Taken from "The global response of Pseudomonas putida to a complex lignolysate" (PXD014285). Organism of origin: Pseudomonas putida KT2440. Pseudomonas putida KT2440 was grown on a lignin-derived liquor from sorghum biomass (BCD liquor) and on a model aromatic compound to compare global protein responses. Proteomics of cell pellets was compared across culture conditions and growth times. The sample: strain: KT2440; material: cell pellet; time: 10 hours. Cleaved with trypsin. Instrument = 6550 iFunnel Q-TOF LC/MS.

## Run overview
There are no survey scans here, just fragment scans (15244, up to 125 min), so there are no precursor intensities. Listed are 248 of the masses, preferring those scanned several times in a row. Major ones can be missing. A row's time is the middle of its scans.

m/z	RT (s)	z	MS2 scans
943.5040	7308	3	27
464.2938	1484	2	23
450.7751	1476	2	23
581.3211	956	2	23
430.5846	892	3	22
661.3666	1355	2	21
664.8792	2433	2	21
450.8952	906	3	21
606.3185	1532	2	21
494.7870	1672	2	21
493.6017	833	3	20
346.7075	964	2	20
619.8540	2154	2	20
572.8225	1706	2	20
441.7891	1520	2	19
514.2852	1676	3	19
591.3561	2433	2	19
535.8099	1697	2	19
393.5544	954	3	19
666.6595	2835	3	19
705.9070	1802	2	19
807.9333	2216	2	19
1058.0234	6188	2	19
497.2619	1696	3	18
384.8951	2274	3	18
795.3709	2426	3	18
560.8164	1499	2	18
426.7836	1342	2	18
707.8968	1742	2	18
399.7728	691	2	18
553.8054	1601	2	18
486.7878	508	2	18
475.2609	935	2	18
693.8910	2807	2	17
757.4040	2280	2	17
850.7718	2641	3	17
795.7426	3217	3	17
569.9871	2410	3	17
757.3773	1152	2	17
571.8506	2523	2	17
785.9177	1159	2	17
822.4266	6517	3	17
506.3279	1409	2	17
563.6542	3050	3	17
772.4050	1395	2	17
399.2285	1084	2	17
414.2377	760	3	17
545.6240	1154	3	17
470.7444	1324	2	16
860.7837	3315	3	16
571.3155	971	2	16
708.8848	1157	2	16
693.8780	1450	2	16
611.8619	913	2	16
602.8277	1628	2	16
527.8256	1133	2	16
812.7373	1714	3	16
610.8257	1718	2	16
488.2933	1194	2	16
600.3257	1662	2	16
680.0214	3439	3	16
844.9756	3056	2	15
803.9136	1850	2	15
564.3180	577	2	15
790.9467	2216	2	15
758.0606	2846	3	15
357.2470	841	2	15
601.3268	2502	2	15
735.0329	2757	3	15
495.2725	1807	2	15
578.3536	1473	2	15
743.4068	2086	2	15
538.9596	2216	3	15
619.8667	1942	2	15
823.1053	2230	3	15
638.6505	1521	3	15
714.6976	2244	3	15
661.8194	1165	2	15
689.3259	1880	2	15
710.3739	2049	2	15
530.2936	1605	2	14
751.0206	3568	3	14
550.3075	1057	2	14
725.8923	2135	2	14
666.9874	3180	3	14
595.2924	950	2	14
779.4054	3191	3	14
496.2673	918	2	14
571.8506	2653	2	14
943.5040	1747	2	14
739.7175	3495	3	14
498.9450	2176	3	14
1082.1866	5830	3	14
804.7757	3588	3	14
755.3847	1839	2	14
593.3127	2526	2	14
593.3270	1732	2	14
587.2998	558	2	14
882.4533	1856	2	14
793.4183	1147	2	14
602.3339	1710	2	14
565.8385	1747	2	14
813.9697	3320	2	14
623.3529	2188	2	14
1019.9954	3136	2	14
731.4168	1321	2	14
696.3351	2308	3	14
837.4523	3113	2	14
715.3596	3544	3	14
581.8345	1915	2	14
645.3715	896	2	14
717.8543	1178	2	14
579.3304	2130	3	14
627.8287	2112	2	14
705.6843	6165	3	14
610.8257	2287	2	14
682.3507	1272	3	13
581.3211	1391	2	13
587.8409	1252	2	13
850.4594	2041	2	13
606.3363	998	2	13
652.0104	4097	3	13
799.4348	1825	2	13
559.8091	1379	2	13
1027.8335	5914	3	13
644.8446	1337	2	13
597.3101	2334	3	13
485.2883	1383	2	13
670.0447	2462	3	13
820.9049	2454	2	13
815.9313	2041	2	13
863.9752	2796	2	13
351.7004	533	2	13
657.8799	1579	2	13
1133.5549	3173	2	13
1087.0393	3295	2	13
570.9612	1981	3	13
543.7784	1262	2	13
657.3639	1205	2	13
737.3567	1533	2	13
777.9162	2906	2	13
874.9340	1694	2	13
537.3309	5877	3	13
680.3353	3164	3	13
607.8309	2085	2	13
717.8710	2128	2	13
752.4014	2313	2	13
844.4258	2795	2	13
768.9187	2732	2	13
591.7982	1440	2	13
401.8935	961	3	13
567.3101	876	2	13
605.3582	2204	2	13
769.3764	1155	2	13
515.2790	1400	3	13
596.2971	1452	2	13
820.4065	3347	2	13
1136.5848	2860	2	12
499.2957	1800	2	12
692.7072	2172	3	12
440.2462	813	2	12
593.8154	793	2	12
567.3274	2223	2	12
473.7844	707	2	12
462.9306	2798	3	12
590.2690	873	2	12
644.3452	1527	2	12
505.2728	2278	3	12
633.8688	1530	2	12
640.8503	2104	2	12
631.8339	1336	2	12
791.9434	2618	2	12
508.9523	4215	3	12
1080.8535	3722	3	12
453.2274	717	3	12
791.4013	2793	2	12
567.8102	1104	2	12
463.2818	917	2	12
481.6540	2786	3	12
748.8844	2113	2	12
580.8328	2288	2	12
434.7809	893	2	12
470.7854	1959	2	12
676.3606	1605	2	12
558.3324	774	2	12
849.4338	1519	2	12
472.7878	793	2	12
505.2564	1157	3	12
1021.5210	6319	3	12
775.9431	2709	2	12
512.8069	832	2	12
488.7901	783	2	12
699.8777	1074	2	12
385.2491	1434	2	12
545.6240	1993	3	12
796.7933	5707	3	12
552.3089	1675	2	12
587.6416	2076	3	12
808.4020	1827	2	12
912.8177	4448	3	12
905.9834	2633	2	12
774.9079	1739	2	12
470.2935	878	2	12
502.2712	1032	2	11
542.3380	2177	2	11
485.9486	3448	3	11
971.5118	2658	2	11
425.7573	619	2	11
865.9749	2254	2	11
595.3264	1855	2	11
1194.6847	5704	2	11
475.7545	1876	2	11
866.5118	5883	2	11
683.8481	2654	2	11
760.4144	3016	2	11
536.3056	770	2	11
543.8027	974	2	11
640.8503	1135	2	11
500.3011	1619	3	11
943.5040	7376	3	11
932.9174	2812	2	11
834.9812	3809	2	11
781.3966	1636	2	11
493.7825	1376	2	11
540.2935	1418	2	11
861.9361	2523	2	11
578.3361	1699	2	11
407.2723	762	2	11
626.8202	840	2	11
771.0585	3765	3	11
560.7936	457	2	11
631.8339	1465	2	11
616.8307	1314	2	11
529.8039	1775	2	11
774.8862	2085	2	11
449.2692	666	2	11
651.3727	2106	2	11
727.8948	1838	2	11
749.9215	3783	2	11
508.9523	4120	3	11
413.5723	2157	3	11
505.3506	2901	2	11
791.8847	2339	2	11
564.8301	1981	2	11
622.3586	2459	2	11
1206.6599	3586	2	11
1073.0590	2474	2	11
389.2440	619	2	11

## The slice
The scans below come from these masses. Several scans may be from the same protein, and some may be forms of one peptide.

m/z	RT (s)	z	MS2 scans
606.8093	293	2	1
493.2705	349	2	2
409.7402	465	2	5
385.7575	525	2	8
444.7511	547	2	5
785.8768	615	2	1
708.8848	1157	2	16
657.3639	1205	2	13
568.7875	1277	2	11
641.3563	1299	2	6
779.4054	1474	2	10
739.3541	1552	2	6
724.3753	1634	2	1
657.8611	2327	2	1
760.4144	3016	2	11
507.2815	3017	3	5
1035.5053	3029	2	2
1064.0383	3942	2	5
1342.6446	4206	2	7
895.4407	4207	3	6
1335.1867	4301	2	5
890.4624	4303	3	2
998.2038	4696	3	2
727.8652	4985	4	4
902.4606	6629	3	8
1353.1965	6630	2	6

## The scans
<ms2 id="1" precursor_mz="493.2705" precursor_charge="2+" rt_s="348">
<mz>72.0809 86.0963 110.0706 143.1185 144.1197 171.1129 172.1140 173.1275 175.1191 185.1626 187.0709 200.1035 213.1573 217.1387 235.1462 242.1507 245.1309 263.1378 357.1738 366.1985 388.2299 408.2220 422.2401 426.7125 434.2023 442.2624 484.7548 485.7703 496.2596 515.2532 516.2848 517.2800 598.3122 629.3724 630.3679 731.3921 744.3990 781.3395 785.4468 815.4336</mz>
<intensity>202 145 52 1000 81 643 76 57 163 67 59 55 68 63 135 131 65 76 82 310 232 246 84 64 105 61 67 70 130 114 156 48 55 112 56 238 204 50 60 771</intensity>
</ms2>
Marked peaks:
y1+ +R	175.12
y3+ +NV	388.23
y4+ +Q	516.28
y5+ +L	629.37
y6+ +D	744.40
y7+ +A	815.43
y7++	408.22
b2+ +VA	171.11
b3+ +A	242.15
b4+ +D	357.17
b6+ +LQ	598.31
a2+	143.12
prec-NH3++	484.75
AD internal	187.07
V immonium	72.08
L/I immonium	86.10
a2+ isotope	144.12
b2+ isotope	172.11
Assignment: VAADLQNVR
Confidence: moderate, 80%
Alternatives: AVADLQNVR, very low, 5%
More than one peptide fits the precursor and some of the fragments.

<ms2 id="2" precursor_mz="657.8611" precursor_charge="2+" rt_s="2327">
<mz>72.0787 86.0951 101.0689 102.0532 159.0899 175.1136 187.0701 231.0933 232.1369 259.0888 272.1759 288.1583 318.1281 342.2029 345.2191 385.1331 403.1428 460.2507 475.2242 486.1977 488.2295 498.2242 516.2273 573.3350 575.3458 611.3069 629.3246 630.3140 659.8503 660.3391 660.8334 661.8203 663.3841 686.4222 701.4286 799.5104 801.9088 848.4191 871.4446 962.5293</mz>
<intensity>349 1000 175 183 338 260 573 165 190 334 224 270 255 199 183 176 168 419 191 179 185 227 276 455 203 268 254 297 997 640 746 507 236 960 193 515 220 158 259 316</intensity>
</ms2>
Marked peaks:
y2+ +GR	232.14
y3+ +L	345.22
y4+ +D	460.25
y5+ +I	573.34
y6+ +L	686.42
y7+ +I	799.51
b2+ +GE	187.07
b4+ +TD	403.14
b5+ +L	516.23
b6+ +I	629.32
b4-H2O+	385.13
b5-H2O+	498.22
b6-H2O+	611.31
a5+	488.23
DLI internal	342.20
L/I immonium	86.10
E immonium	102.05
Assignment: GETDLILIDLGR
Confidence: very high, 99%
Alternatives: none

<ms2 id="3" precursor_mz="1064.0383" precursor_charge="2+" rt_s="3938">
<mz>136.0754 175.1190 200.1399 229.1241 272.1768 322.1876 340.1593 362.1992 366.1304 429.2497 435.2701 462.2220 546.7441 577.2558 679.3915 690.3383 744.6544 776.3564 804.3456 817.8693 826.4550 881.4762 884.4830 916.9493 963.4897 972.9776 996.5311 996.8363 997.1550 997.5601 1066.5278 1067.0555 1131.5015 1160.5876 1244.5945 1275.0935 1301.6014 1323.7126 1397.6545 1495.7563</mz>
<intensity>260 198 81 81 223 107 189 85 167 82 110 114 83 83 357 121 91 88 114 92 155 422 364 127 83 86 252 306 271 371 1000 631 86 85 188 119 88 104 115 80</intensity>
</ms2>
Marked peaks:
y1+ +R	175.12
y2+ +F	322.19
y3+ +I	435.27
y5+ +PF	679.39
y6+ +F	826.46
y11+	1323.71
y15++	881.48
b3+ +SDY	366.13
b7+	804.35
b10+ +NNV	1131.50
b11+ +L	1244.59
b12+ +G	1301.60
a7+	776.36
PNQ internal	340.16
Y immonium	136.08
Assignment: SDYPNQVNNVLGFPFIFR
Confidence: high, 90%
Alternatives: none

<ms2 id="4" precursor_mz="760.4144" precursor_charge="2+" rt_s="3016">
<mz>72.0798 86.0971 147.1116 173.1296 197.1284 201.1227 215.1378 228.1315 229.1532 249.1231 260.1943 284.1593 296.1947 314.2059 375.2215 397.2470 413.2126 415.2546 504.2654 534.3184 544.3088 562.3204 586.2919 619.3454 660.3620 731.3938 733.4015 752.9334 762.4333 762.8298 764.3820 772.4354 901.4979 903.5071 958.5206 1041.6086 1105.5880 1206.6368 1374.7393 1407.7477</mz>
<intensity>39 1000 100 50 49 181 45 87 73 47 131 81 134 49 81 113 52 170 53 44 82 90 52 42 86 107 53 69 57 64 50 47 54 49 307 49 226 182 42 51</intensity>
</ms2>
Marked peaks:
y1+ +K	147.11
y2+ +I	260.19
y3+ +D	375.22
y4+ +E	504.27
y6+ +NL	731.39
y8+ +GI	901.50
y9+ +G	958.52
y10+ +F	1105.59
y11+ +T	1206.64
y12++ +I	660.36
b2+ +IS	201.12
b3+ +I	314.21
b4+ +T	415.25
b5+ +F	562.32
b6+ +G	619.35
b3-H2O+	296.19
b4-H2O+	397.25
b5-H2O+	544.31
a2+	173.13
IT-H2O internal	197.13
IT internal	215.14
TF internal	249.12
L/I immonium	86.10
Assignment: ISITFGGINLEDIK
Confidence: very high, 99%
Alternatives: none

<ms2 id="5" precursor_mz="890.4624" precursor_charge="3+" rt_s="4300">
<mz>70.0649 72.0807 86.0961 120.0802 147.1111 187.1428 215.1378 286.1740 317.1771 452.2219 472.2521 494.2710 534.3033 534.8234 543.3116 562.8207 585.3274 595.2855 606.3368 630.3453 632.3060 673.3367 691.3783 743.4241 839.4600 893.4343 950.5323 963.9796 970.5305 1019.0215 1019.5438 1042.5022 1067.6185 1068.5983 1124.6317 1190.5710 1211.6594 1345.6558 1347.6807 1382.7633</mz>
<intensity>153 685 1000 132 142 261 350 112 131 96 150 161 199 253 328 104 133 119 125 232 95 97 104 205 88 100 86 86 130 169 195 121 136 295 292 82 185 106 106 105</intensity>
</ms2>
Marked peaks:
y1+ +K	147.11
y5+	543.31
y6+ +S	630.35
y7+ +L	743.42
y10+ +PNL	1067.62
y10++	534.30
y11+ +G	1124.63
y11++	562.82
y12+ +S	1211.66
y12++	606.34
y14++ +GL	691.38
b2+ +TL	215.14
b3+ +A	286.17
b6+ +DAL	585.33
b11+	1042.50
b14+ +FVG	1345.66
a2+	187.14
P immonium	70.06
V immonium	72.08
L/I immonium	86.10
F immonium	120.08
Assignment: TLADALDGADVFVGLSGPNLLSPEGLK
Confidence: very high, 99%
Alternatives: none

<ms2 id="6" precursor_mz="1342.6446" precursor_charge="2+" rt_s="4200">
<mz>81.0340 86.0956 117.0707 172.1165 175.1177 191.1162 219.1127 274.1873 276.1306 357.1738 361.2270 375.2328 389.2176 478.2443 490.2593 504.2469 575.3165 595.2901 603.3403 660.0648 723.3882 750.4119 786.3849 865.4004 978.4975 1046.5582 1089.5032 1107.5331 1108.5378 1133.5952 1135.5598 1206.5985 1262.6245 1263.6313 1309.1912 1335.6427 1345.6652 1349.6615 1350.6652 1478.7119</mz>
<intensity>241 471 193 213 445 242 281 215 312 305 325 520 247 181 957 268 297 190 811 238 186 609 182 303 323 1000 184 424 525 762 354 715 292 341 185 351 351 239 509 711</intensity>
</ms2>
Marked peaks:
y1+ +R	175.12
y2+ +V	274.19
y3+ +T	375.23
y4+ +D	490.26
y5+ +I	603.34
y6+ +F	750.41
y9+ +PQA	1046.56
y10+ +S	1133.60
y11+ +E	1262.62
y12+ +S	1349.66
y13+ +E	1478.71
b2+ +FA	219.11
b3+ +G	276.13
b4+ +I	389.22
b5+ +D	504.25
b8+ +VFD	865.40
b9+ +I	978.50
b10+ +E	1107.53
b11+ +V	1206.60
b12+ +E	1335.64
a2+	191.12
AGID internal	357.17
L/I immonium	86.10
b10+ isotope	1108.54
y11+ isotope	1263.63
Assignment: FAGIDVFDIEVESESPQAFIDTVR
Confidence: very high, 99%
Alternatives: none

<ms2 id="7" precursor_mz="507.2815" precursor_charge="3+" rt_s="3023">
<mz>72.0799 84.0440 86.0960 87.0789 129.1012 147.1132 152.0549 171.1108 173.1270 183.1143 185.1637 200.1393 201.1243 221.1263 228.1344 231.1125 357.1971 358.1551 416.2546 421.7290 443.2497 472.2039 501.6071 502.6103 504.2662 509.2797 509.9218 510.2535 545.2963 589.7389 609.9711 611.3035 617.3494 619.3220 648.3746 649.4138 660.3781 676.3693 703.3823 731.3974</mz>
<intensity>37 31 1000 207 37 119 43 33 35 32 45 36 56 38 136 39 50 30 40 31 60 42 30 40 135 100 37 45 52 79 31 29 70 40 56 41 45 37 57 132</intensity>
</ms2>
Same neutral mass as scan 4, in a different charge state and at about the same time. Shared peaks include scan 4's b2+, y1+, y4+ and y6+.
Marked peaks:
y1+ +K	147.11
y4+ +EDI	504.27
y5+ +L	617.35
y6+ +N	731.40
b2+ +IS	201.12
b7+	676.37
y1-H2O+	129.10
y6-H2O++	357.20
b2-H2O+	183.11
a2+	173.13
a7+	648.37
prec-NH3+++	501.61
IN-CO internal	200.14
IN internal	228.13
NLED internal	472.20
E-H2O immonium	84.04
L/I immonium	86.10
Assignment: ISITFGGINLEDIK
Confidence: high, 90%
Alternatives: none

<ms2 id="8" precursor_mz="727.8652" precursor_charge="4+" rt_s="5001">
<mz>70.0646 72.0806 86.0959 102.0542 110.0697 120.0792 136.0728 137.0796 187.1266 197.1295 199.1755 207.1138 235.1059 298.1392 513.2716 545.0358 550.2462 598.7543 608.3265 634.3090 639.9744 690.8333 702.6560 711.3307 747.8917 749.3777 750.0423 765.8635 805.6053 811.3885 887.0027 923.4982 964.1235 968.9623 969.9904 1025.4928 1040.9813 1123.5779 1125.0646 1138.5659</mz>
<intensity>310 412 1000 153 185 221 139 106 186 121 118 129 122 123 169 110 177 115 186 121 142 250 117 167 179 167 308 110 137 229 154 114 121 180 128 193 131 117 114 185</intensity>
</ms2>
Marked peaks:
y15++	811.39
y18++ +DSL	968.96
y19++ +I	1025.49
y21+++ +PV	749.38
b2+ +FS	235.11
b5+ +SDL	550.25
a2+	207.11
P immonium	70.06
V immonium	72.08
L/I immonium	86.10
E immonium	102.05
H immonium	110.07
F immonium	120.08
Assignment: FSSDLLPVIDSLELALAHSSADDEHVK
Confidence: low, 60%
Alternatives: none

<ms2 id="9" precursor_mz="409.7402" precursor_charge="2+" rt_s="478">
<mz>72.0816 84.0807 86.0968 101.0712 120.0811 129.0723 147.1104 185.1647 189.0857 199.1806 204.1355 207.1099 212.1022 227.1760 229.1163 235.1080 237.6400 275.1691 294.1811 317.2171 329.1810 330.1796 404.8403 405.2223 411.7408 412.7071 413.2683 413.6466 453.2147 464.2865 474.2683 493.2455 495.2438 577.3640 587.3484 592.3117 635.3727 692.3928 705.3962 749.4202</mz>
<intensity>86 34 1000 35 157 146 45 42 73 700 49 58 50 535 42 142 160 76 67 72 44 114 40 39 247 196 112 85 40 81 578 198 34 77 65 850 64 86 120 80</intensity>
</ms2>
Marked peaks:
y1+ +K	147.11
y3+ +GA	275.17
y5+ +SM	493.25
y6+ +V	592.31
y7+ +L	705.40
b2+ +LL	227.18
b4+ +VS	413.27
a2+	199.18
V immonium	72.08
K-NH3 immonium	84.08
L/I immonium	86.10
Assignment: LLVSMGAK
Confidence: very high, 99%
Alternatives: none

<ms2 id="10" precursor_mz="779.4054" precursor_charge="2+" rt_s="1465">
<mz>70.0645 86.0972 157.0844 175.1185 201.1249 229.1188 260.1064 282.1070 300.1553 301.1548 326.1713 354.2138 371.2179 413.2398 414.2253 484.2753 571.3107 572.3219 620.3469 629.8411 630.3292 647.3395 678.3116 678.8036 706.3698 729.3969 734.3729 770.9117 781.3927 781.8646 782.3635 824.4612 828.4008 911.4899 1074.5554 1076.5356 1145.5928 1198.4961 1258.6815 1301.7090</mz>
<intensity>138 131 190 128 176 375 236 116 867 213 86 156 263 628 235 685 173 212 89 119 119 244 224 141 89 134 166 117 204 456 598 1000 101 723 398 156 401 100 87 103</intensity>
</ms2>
Marked peaks:
y1+ +R	175.12
y8+	824.46
y9+ +S	911.49
y10+ +Y	1074.56
y11+ +A	1145.59
y12+ +L	1258.68
y12++	629.84
b2+ +DL	229.12
b3+ +A	300.16
b4+ +L	413.24
b5+ +A	484.28
b6+ +Y	647.34
b7+ +S	734.37
y3-NH3+	354.21
a2+	201.12
EPV internal	326.17
P immonium	70.06
L/I immonium	86.10
Assignment: DLALAYSPGVAEPVR
Confidence: high, 90%
Alternatives: none

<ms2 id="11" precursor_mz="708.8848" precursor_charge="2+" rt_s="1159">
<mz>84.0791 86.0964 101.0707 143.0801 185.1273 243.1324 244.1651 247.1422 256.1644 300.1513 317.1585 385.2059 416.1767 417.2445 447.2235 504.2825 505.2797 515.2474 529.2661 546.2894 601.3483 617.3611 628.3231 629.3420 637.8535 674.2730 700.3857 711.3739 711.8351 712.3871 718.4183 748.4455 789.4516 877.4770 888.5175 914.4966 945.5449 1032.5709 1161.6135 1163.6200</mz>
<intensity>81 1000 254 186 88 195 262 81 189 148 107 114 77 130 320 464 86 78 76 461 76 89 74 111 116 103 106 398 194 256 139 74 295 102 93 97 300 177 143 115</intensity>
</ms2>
Marked peaks:
y2+ +PK	244.17
y4+ +PY	504.28
y5+ +L	617.36
y6+ +T	718.42
y7+ +A	789.45
y8+ +V	888.52
y9+ +G	945.54
y10+ +S	1032.57
y11+ +E	1161.61
y12++ +I	637.85
b2+ +AA	143.08
b3+ +I	256.16
b4+ +E	385.21
b6+ +SG	529.27
b7+ +V	628.32
y12-NH3++	629.34
prec-NH3++	700.39
AI internal	185.13
IE internal	243.13
L/I immonium	86.10
Assignment: AAIESGVATLPYPK
Confidence: very high, 99%
Alternatives: none

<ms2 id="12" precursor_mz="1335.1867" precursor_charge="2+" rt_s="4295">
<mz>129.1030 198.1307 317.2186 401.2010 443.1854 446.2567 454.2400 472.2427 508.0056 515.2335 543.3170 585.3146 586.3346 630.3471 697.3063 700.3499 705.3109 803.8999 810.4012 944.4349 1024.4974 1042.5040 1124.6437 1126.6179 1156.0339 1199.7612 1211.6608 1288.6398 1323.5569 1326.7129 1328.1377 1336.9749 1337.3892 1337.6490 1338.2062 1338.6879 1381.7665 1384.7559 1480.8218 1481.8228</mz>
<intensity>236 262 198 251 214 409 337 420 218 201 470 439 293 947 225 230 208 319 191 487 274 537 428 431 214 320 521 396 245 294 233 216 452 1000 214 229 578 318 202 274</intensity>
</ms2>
Same neutral mass as scan 5, in a different charge state and at about the same time. Recurring here: that scan's b6+, b11+, y5+, y6+, y11+ and y12+.
Marked peaks:
y3+ +GLK	317.22
y4+ +E	446.26
y5+ +P	543.32
y6+ +S	630.35
y11+	1124.64
y12+ +S	1211.66
y14+ +GL	1381.77
y15+ +V	1480.82
b4+	401.20
b5+ +A	472.24
b6+ +L	585.31
b7+ +D	700.35
b11+	1042.50
b13+ +FV	1288.64
y1-H2O+	129.10
b9-H2O+	810.40
b11-H2O+	1024.50
prec-NH3++	1326.71
y15+ isotope	1481.82
Assignment: TLADALDGADVFVGLSGPNLLSPEGLK
Confidence: very high, 99%
Alternatives: none

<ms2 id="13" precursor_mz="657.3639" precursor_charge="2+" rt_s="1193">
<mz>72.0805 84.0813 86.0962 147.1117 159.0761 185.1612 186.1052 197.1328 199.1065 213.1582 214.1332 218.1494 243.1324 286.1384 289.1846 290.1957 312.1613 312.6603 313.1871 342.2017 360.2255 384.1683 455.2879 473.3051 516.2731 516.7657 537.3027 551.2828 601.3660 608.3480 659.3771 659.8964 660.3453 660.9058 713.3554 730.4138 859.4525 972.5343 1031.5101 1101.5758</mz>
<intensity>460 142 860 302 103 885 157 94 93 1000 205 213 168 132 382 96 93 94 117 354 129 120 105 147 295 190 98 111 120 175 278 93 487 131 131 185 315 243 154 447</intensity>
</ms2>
Marked peaks:
y1+ +K	147.11
y2+ +A	218.15
y3+ +A	289.18
y4+ +A	360.23
y5+ +L	473.31
y6+ +Q	601.37
y7+ +E	730.41
y8+ +E	859.45
y9+ +L	972.53
y10+ +E	1101.58
y10++	551.28
b2+ +VL	213.16
b3+ +E	342.20
b4+ +L	455.29
a2+	185.16
LE internal	243.13
QLA internal	313.19
V immonium	72.08
K-NH3 immonium	84.08
L/I immonium	86.10
Assignment: VLELEEQLAAAK
Confidence: very high, 99%
Alternatives: none

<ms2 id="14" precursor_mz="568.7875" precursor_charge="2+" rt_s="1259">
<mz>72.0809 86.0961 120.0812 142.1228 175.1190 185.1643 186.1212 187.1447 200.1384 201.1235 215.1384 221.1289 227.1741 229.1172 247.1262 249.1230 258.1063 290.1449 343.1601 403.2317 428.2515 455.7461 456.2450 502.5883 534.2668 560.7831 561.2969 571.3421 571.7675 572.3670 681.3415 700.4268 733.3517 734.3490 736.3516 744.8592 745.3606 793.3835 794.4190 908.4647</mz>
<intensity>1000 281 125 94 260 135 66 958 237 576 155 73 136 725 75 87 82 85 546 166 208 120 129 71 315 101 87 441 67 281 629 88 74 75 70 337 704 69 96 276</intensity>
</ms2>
Marked peaks:
y1+ +R	175.12
y2+ +D	290.14
y3+ +I	403.23
y4+ +M	534.27
y5+ +F	681.34
y6+ +I	794.42
y7+ +N	908.46
b2+ +VE	229.12
b3+ +N	343.16
b4+ +I	456.25
b6+ +FM	734.35
a2+	201.12
a4+	428.25
V immonium	72.08
L/I immonium	86.10
F immonium	120.08
Assignment: VENIFMIDR
Confidence: very high, 99%
Alternatives: none

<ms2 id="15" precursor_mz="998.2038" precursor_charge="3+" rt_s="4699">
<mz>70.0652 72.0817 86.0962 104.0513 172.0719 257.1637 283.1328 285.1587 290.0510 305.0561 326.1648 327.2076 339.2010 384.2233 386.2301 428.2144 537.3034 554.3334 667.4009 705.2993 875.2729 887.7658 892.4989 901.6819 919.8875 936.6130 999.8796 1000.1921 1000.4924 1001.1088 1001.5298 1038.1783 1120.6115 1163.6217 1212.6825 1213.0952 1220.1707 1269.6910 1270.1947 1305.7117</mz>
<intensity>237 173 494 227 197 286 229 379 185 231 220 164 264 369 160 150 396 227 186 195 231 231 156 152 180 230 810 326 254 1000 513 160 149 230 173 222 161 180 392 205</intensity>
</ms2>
Marked peaks:
y24++	1163.62
y25++ +I	1220.17
y26++ +V	1269.69
b2+ +GN	172.07
b3+ +L	285.16
b4+ +V	384.22
b6+ +AV	554.33
b7+ +I	667.40
b6-NH3+	537.30
a3+	257.16
GPLA internal	339.20
P immonium	70.07
V immonium	72.08
L/I immonium	86.10
M immonium	104.05
y26++ isotope	1270.19
Assignment: GNLVAVISDGTAILGLGDLGPLASKPVMEGK
Confidence: low, 60%
Alternatives: none

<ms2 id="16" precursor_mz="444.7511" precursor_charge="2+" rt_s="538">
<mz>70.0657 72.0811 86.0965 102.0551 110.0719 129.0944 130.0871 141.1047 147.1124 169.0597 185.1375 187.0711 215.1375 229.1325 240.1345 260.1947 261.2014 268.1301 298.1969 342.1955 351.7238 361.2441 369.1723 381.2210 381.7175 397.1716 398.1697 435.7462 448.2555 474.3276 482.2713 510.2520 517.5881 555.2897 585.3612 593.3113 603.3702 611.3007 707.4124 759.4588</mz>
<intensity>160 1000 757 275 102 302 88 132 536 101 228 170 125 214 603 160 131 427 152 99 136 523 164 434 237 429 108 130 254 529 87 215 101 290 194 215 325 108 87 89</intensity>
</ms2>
Marked peaks:
y1+ +K	147.11
y2+ +L	260.19
y3+ +T	361.24
y4+ +L	474.33
y5+ +E	603.37
y6++ +V	351.72
y7+ +G	759.46
b2+ +EG	187.07
y1-NH3+	130.09
y5-H2O+	585.36
b2-H2O+	169.06
b3-H2O+	268.13
b4-H2O+	397.17
b5-H2O+	510.25
b6-H2O+	611.30
a1+	102.06
prec-H2O++	435.75
LT internal	215.14
V immonium	72.08
L/I immonium	86.10
Assignment: EGVELTLK
Confidence: very high, 99%
Alternatives: none

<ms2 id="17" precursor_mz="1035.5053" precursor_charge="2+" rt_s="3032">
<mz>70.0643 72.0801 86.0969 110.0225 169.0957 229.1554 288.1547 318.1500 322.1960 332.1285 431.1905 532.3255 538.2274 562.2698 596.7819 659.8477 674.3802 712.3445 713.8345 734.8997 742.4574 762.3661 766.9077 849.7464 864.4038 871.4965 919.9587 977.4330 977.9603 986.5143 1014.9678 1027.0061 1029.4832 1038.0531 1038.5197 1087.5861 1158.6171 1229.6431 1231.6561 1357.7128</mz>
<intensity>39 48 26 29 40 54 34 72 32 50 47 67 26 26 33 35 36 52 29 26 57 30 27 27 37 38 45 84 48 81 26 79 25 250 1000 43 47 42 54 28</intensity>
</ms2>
Marked peaks:
y4+	532.33
y6+ +PL	742.46
y7+ +E	871.50
y8+ +D	986.51
y9+ +T	1087.59
y10+ +A	1158.62
y11+ +A	1229.64
y12+ +Q	1357.71
b3-H2O+	332.13
b4-H2O+	431.19
prec-NH3++	1027.01
SVT internal	288.15
P immonium	70.06
V immonium	72.08
L/I immonium	86.10
Assignment: DFSVTYQAATDEPLPLFR
Confidence: high, 90%
Alternatives: none

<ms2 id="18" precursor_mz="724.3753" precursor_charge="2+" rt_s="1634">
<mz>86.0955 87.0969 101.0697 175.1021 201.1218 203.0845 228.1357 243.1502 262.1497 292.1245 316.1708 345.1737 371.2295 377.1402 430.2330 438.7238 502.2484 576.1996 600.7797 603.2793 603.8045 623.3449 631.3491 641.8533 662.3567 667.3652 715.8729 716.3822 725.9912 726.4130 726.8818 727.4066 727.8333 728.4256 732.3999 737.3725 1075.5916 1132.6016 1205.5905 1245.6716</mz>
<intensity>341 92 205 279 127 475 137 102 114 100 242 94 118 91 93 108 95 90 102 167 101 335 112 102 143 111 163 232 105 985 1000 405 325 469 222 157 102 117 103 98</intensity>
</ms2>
Marked peaks:
y2+ +SR	262.15
y6+	631.35
y7+ +T	732.40
y10+ +ETL	1075.59
y11+ +G	1132.60
y12+ +I	1245.67
y12++	623.34
b2+ +MA	203.08
b3+ +I	316.17
b6+ +GET	603.28
prec-NH3++	715.87
L/I immonium	86.10
Assignment: MAIGETLTNLAASR
Confidence: low, 45%
Alternatives: MAIGETITNLAASR, low, 45%; MAIGETLTNIAASR, very low, 10%
The sequence fits with Ile and with Leu.

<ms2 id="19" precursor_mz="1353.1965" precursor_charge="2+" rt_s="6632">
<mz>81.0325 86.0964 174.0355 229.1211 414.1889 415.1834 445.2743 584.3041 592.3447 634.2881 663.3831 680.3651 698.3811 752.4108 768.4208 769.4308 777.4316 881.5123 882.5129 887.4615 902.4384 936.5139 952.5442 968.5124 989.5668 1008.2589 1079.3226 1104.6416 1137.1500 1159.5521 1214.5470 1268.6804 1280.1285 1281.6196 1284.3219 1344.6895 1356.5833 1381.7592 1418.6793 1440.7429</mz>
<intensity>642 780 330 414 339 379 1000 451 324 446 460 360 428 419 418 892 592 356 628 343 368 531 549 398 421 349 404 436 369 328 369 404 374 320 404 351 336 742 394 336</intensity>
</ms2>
Marked peaks:
y4+	445.27
y5+ +F	592.34
y6+ +A	663.38
y7+ +N	777.43
y9+ +LV	989.57
b6+	584.30
b8+ +LA	768.42
b9+ +L	881.51
b10+ +A	952.54
b7-NH3+	680.37
prec-NH3++	1344.69
L/I immonium	86.10
Assignment: ANIDLGLALAEDEIDYLVNAFQGLK
Confidence: high, 90%
Alternatives: none

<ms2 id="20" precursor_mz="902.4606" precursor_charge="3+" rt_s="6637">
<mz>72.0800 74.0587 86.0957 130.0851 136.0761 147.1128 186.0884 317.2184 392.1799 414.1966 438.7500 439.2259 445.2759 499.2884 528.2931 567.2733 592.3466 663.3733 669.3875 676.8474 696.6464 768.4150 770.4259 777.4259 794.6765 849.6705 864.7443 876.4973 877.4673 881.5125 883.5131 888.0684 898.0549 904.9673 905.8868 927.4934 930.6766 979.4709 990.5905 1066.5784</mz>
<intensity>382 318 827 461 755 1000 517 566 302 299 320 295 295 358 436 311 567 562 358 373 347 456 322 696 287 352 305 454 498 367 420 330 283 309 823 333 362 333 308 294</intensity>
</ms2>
The same neutral mass as scan 19, at another charge and at about the same time. Recurring here: that scan's b8+, b9+, y4+, y5+, y6+ and y7+.
Marked peaks:
y1+ +K	147.11
y1++	74.06
y3+ +GL	317.22
y4+ +Q	445.28
y5+ +F	592.35
y6+ +A	663.37
y7+ +N	777.43
y8+ +V	876.50
y8++	438.75
b2+ +AN	186.09
b4+ +ID	414.20
b8+	768.42
b9+ +L	881.51
y1-NH3+	130.09
b6-NH3+	567.27
IDY internal	392.18
V immonium	72.08
L/I immonium	86.10
Y immonium	136.08
Assignment: ANIDLGLALAEDEIDYLVNAFQGLK
Confidence: high, 90%
Alternatives: none

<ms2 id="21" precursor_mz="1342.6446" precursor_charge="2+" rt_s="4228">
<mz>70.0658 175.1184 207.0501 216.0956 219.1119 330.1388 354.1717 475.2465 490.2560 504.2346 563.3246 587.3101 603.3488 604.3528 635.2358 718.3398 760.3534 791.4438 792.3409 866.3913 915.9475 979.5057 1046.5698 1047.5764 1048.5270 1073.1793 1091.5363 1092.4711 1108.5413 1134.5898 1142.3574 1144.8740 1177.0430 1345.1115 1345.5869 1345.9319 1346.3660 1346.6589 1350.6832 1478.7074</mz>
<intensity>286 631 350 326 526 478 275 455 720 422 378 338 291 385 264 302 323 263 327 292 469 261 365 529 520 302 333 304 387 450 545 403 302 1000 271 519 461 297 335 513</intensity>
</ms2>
The same precursor as scan 6 and at about the same time. Shared peaks include that scan's b2+, y1+, y4+, y5+, y9+ and y13+.
Marked peaks:
y1+ +R	175.12
y4+ +DTV	490.26
y5+ +I	603.35
y9+	1046.57
y13+	1478.71
b2+ +FA	219.11
P immonium	70.07
Assignment: FAGIDVFDIEVESESPQAFIDTVR
Confidence: high, 90%
Alternatives: none

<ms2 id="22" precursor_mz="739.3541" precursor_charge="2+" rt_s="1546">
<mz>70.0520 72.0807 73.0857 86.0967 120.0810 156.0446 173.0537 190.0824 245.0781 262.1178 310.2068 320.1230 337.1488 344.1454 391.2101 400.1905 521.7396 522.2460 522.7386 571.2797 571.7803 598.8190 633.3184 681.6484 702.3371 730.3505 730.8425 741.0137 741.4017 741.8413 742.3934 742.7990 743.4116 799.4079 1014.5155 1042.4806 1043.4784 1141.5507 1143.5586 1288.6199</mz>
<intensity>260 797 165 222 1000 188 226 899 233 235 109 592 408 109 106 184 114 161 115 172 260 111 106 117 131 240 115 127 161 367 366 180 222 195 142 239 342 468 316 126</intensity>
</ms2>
Marked peaks:
y2+ +NG	190.08
y3+ +F	337.15
b9+	1042.48
b9++	521.74
b10+ +V	1141.55
b10++	571.28
b11+ +F	1288.62
y2-NH3+	173.05
y3-NH3+	320.12
prec-H2O++	730.35
prec-NH3++	730.84
DE internal	245.08
FN internal	262.12
VDE internal	344.15
V immonium	72.08
L/I immonium	86.10
F immonium	120.08
Assignment: HYPLTSVDEVFNG
Confidence: high, 90%
Alternatives: none

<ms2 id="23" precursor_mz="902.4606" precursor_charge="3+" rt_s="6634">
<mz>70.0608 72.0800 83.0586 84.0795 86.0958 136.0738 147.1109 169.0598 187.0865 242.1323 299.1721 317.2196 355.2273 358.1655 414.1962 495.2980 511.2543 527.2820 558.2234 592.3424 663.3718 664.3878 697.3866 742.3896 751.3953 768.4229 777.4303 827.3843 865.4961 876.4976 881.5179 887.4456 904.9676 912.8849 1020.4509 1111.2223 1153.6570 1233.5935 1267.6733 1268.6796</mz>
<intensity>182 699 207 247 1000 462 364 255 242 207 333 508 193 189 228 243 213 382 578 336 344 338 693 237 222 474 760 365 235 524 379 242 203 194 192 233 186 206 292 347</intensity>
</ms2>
Same precursor as scan 20 and at about the same time. Shared peaks include that scan's b8+, b9+, y1+, y3+, y5+, y6+, y7+ and y8+.
Marked peaks:
y1+ +K	147.11
y3+ +GL	317.22
y5+ +FQ	592.34
y6+ +A	663.37
y7+ +N	777.43
y8+ +V	876.50
y9++ +L	495.30
y11+ +DY	1267.67
b3+ +ANI	299.17
b4+ +D	414.20
b5+ +L	527.28
b7+ +GL	697.39
b8+ +A	768.42
b9+ +L	881.52
b2-NH3+	169.06
b8-NH3+	751.40
V immonium	72.08
K-NH3 immonium	84.08
L/I immonium	86.10
Y immonium	136.07
y11+ isotope	1268.68
Assignment: ANIDLGLALAEDEIDYLVNAFQGLK
Confidence: high, 95%
Alternatives: none

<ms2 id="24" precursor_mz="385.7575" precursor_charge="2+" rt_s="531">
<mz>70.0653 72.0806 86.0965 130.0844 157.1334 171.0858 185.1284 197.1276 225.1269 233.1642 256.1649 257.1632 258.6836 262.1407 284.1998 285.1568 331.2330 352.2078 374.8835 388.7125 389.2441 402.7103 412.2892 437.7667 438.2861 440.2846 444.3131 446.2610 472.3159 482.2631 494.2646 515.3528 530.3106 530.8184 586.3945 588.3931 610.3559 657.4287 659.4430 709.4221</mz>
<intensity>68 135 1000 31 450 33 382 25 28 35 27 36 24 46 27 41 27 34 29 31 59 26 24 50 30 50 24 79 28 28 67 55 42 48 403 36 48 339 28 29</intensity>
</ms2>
Marked peaks:
y3+ +ALK	331.23
y4+ +I	444.31
y5+ +A	515.35
y6+ +A	586.39
y7+ +A	657.43
b2+ +IA	185.13
b3+ +A	256.16
b5+ +AI	440.28
y1-NH3+	130.08
a2+	157.13
a5+	412.29
L/I immonium	86.10
Assignment: IAAAIALK
Confidence: very high, 98%
Alternatives: none

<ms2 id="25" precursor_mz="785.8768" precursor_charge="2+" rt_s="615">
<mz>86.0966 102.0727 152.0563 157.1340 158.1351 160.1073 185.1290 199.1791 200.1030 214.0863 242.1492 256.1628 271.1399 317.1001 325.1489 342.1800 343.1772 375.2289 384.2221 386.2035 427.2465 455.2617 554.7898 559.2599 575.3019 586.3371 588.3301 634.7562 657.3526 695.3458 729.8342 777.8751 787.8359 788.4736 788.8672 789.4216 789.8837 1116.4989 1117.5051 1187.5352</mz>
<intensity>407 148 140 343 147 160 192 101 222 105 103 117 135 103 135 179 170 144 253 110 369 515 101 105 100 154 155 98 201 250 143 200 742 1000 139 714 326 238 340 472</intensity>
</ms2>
Marked peaks:
y3+ +DLK	375.23
y5+ +AE	575.30
y10+	1116.50
y11+ +A	1187.54
b2+ +IA	185.13
b3+ +A	256.16
b4+ +Q	384.22
b5+ +A	455.26
a2+	157.13
AAQ internal	271.14
L/I immonium	86.10
Assignment: IAAQAPDVDDAEDLK
Confidence: low, 45%
Alternatives: LAAQAPDVDDAEDLK, low, 45%
The sequence fits with Ile and with Leu.

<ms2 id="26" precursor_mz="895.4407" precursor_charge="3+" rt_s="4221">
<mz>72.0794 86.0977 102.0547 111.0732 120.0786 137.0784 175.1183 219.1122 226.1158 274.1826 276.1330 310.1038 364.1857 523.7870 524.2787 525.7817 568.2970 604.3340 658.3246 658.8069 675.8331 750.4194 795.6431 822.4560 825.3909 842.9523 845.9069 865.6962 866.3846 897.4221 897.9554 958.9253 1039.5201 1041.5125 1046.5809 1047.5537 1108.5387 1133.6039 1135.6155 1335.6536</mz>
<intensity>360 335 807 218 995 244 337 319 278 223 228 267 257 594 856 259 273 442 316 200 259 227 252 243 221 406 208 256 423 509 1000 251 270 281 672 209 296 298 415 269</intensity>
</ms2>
Same neutral mass as scan 6, in a different charge state and at about the same time. The peaks in common include scan 6's b2+, b3+, b12+, y1+, y2+, y6+, y9+ and y10+.
Marked peaks:
y1+ +R	175.12
y2+ +V	274.18
y6+	750.42
y9+ +PQA	1046.58
y9++	523.79
y10+ +S	1133.60
y18++	1041.51
b2+ +FA	219.11
b3+ +G	276.13
b12+	1335.65
V immonium	72.08
L/I immonium	86.10
E immonium	102.05
F immonium	120.08
Assignment: FAGIDVFDIEVESESPQAFIDTVR
Confidence: high, 90%
Alternatives: none

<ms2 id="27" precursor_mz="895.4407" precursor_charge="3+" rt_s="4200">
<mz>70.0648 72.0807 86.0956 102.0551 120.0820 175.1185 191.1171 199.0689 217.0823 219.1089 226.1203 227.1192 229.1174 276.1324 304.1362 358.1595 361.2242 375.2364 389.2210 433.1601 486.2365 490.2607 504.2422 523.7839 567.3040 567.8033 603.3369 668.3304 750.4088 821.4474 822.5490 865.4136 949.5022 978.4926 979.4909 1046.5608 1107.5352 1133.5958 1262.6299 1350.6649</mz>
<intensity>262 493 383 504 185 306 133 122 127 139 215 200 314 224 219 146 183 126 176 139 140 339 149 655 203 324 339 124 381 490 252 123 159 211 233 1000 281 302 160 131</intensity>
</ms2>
The same precursor as scan 26 and at about the same time. Shared peaks include that scan's b2+, b3+, y1+, y6+, y9+, y9++ and y10+.
Marked peaks:
y1+ +R	175.12
y3+ +TV	375.24
y4+ +D	490.26
y5+ +I	603.34
y6+ +F	750.41
y7+ +A	821.45
y8+ +Q	949.50
y9+ +P	1046.56
y9++	523.78
y10+ +S	1133.60
y10++	567.30
y11+ +E	1262.63
b2+ +FA	219.11
b3+ +G	276.13
b4+ +I	389.22
b5+ +D	504.24
b8+ +VFD	865.41
b9+ +I	978.49
b10+ +E	1107.54
b5-H2O+	486.24
a2+	191.12
a4+	361.22
ES-H2O internal	199.07
ES internal	217.08
PQ internal	226.12
ID internal	229.12
DIE internal	358.16
P immonium	70.06
V immonium	72.08
L/I immonium	86.10
E immonium	102.06
F immonium	120.08
b9+ isotope	979.49
Assignment: FAGIDVFDIEVESESPQAFIDTVR
Confidence: high, 90%
Alternatives: none

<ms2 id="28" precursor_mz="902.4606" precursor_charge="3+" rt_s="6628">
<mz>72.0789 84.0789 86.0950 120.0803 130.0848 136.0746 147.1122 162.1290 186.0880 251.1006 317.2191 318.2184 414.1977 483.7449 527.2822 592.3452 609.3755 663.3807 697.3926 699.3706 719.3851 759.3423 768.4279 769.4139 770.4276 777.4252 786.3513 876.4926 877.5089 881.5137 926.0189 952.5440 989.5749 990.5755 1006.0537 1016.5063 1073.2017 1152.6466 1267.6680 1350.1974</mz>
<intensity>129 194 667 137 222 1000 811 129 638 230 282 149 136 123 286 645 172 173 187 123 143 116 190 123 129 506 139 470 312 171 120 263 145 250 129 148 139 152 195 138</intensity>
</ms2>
The same precursor as scan 20 and at about the same time. Shared peaks include scan 20's b8+, b9+, y1+, y3+, y5+, y6+, y7+ and y8+.
Marked peaks:
y1+ +K	147.11
y3+ +GL	317.22
y5+ +FQ	592.35
y6+ +A	663.38
y7+ +N	777.43
y8+ +V	876.49
y9+ +L	989.57
y10+ +Y	1152.65
y11+ +D	1267.67
b2+ +AN	186.09
b4+ +ID	414.20
b5+ +L	527.28
b7+ +GL	697.39
b8+ +A	768.43
b9+ +L	881.51
b10+ +A	952.54
y1-NH3+	130.08
V immonium	72.08
L/I immonium	86.10
F immonium	120.08
Y immonium	136.07
Assignment: ANIDLGLALAEDEIDYLVNAFQGLK
Confidence: high, 90%
Alternatives: none

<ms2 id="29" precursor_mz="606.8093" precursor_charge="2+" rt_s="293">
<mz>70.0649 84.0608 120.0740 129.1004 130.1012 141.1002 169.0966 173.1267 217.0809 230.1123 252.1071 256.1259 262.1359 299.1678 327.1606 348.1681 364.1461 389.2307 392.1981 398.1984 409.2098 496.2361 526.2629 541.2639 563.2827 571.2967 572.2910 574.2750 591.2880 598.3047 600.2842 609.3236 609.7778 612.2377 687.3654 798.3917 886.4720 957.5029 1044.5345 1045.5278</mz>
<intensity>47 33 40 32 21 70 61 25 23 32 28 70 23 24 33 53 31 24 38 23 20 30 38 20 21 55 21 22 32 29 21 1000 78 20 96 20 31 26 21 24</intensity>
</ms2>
Marked peaks:
y6+	687.37
y8+ +AQ	886.47
y9+ +A	957.50
y10+ +S	1044.53
y11++ +P	571.30
b2+ +AP	169.10
b3+ +S	256.13
b4+ +A	327.16
b5+ +A	398.20
b6+ +Q	526.26
y1-H2O+	129.10
y7-NH3+	798.39
a2+	141.10
prec-NH3++	598.30
SAA internal	230.11
PSINE internal	541.26
P immonium	70.06
Assignment: APSAAQPSINEK
Confidence: very high, 99%
Alternatives: none

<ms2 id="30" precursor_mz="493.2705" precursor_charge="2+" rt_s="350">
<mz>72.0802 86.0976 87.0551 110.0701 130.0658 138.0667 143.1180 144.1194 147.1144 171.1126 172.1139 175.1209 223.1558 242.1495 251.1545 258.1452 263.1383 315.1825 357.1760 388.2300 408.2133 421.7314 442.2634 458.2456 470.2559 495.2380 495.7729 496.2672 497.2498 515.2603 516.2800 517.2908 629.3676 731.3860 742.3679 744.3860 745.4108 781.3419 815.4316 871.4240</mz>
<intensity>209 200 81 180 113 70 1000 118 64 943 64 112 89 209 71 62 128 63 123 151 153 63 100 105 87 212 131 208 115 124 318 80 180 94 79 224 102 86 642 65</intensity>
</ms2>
Marked peaks:
y1+ +R	175.12
y3+ +NV	388.23
y4+ +Q	516.28
y5+ +L	629.37
y6+ +D	744.39
y7+ +A	815.43
b2+ +VA	171.11
b3+ +A	242.15
b4+ +D	357.18
b5+ +L	470.26
a2+	143.12
a5+	442.26
V immonium	72.08
L/I immonium	86.10
N immonium	87.06
a2+ isotope	144.12
b2+ isotope	172.11
Assignment: VAADLQNVR
Confidence: moderate, 80%
Alternatives: AVADLQNVR, very low, 5%
More than one peptide fits the precursor and some of the fragments.

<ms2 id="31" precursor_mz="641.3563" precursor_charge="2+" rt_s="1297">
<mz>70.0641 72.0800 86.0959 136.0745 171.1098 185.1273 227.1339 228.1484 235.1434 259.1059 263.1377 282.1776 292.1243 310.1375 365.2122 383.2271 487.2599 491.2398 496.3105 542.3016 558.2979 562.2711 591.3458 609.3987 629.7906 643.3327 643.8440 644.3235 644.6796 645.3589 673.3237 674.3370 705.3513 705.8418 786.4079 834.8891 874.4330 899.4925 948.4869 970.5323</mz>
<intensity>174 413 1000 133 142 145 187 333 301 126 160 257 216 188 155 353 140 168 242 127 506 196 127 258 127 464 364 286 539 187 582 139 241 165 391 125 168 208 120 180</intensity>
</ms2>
Marked peaks:
y5+	487.26
y6+ +A	558.30
y7+ +D	673.32
y8+ +L	786.41
y9+ +L	899.49
y10+ +A	970.53
b4+	383.23
b5+ +L	496.31
b6+ +L	609.40
a2+	171.11
LA internal	185.13
PLA internal	282.18
P immonium	70.06
L/I immonium	86.10
Assignment: TPLALLDAPASGR
Confidence: very high, 99%
Alternatives: none

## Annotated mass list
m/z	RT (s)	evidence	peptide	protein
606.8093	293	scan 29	APSAAQPSINEK	grpE
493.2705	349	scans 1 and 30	VAADLQNVR (uncertain)	-
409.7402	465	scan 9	LLVSMGAK	maeB
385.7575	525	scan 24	IAAAIALK	maeB
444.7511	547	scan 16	EGVELTLK	grpE
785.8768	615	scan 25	IAAQAPDVDDAEDLK (I or L uncertain)	purL
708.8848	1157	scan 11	AAIESGVATLPYPK	maeB
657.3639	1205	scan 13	VLELEEQLAAAK	grpE
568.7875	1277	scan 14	VENIFMIDR	maeB
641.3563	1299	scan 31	TPLALLDAPASGR	purL
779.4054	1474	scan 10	DLALAYSPGVAEPVR	maeB
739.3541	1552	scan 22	HYPLTSVDEVFNG	maeB
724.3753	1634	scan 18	MAIGETLTNLAASR (I or L uncertain)	purL
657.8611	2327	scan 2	GETDLILIDLGR	purL
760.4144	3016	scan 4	ISITFGGINLEDIK	maeB
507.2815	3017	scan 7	ISITFGGINLEDIK	maeB
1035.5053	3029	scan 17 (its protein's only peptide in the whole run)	DFSVTYQAATDEPLPLFR	DUF934 domain-containing protein (Q88KC0) (rests on one peptide)
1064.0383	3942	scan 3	SDYPNQVNNVLGFPFIFR	maeB
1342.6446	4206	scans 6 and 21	FAGIDVFDIEVESESPQAFIDTVR	maeB
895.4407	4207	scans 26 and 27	FAGIDVFDIEVESESPQAFIDTVR	maeB
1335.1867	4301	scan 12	TLADALDGADVFVGLSGPNLLSPEGLK	maeB
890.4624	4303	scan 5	TLADALDGADVFVGLSGPNLLSPEGLK	maeB
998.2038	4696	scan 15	GNLVAVISDGTAILGLGDLGPLASKPVMEGK (uncertain)	maeB, if the peptide is right
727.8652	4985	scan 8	FSSDLLPVIDSLELALAHSSADDEHVK (uncertain)	grpE, if the peptide is right
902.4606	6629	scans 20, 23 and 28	ANIDLGLALAEDEIDYLVNAFQGLK	purL
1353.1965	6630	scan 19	ANIDLGLALAEDEIDYLVNAFQGLK	purL

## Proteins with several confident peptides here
- Scans 2, 18, 19, 20, 23, 25, 28 and 31: 5 peptides of Phosphoribosylformylglycinamidine synthase (purL, Q88P16). These scans cover residues 172-196, 699-725, 822-833 and 850-864 of its 1299 residues.
- Scans 3, 4, 5, 6, 7, 9, 10, 11, 12, 14, 21, 22, 24, 26 and 27: 10 peptides of NADP-dependent malic enzyme (maeB, Q88CU5). These scans cover residues 33-47, 100-123, 125-138, 204-220, 246-272, 309-326, 342-349 and 396-422 of its 422 residues. Scan 15 may belong here too.
- Scans 13, 16 and 29: 3 peptides of Protein GrpE (grpE, Q88DU1). These scans cover residues 26-37, 99-106 and 173-184 of its 185 residues. Scan 8 may belong here too.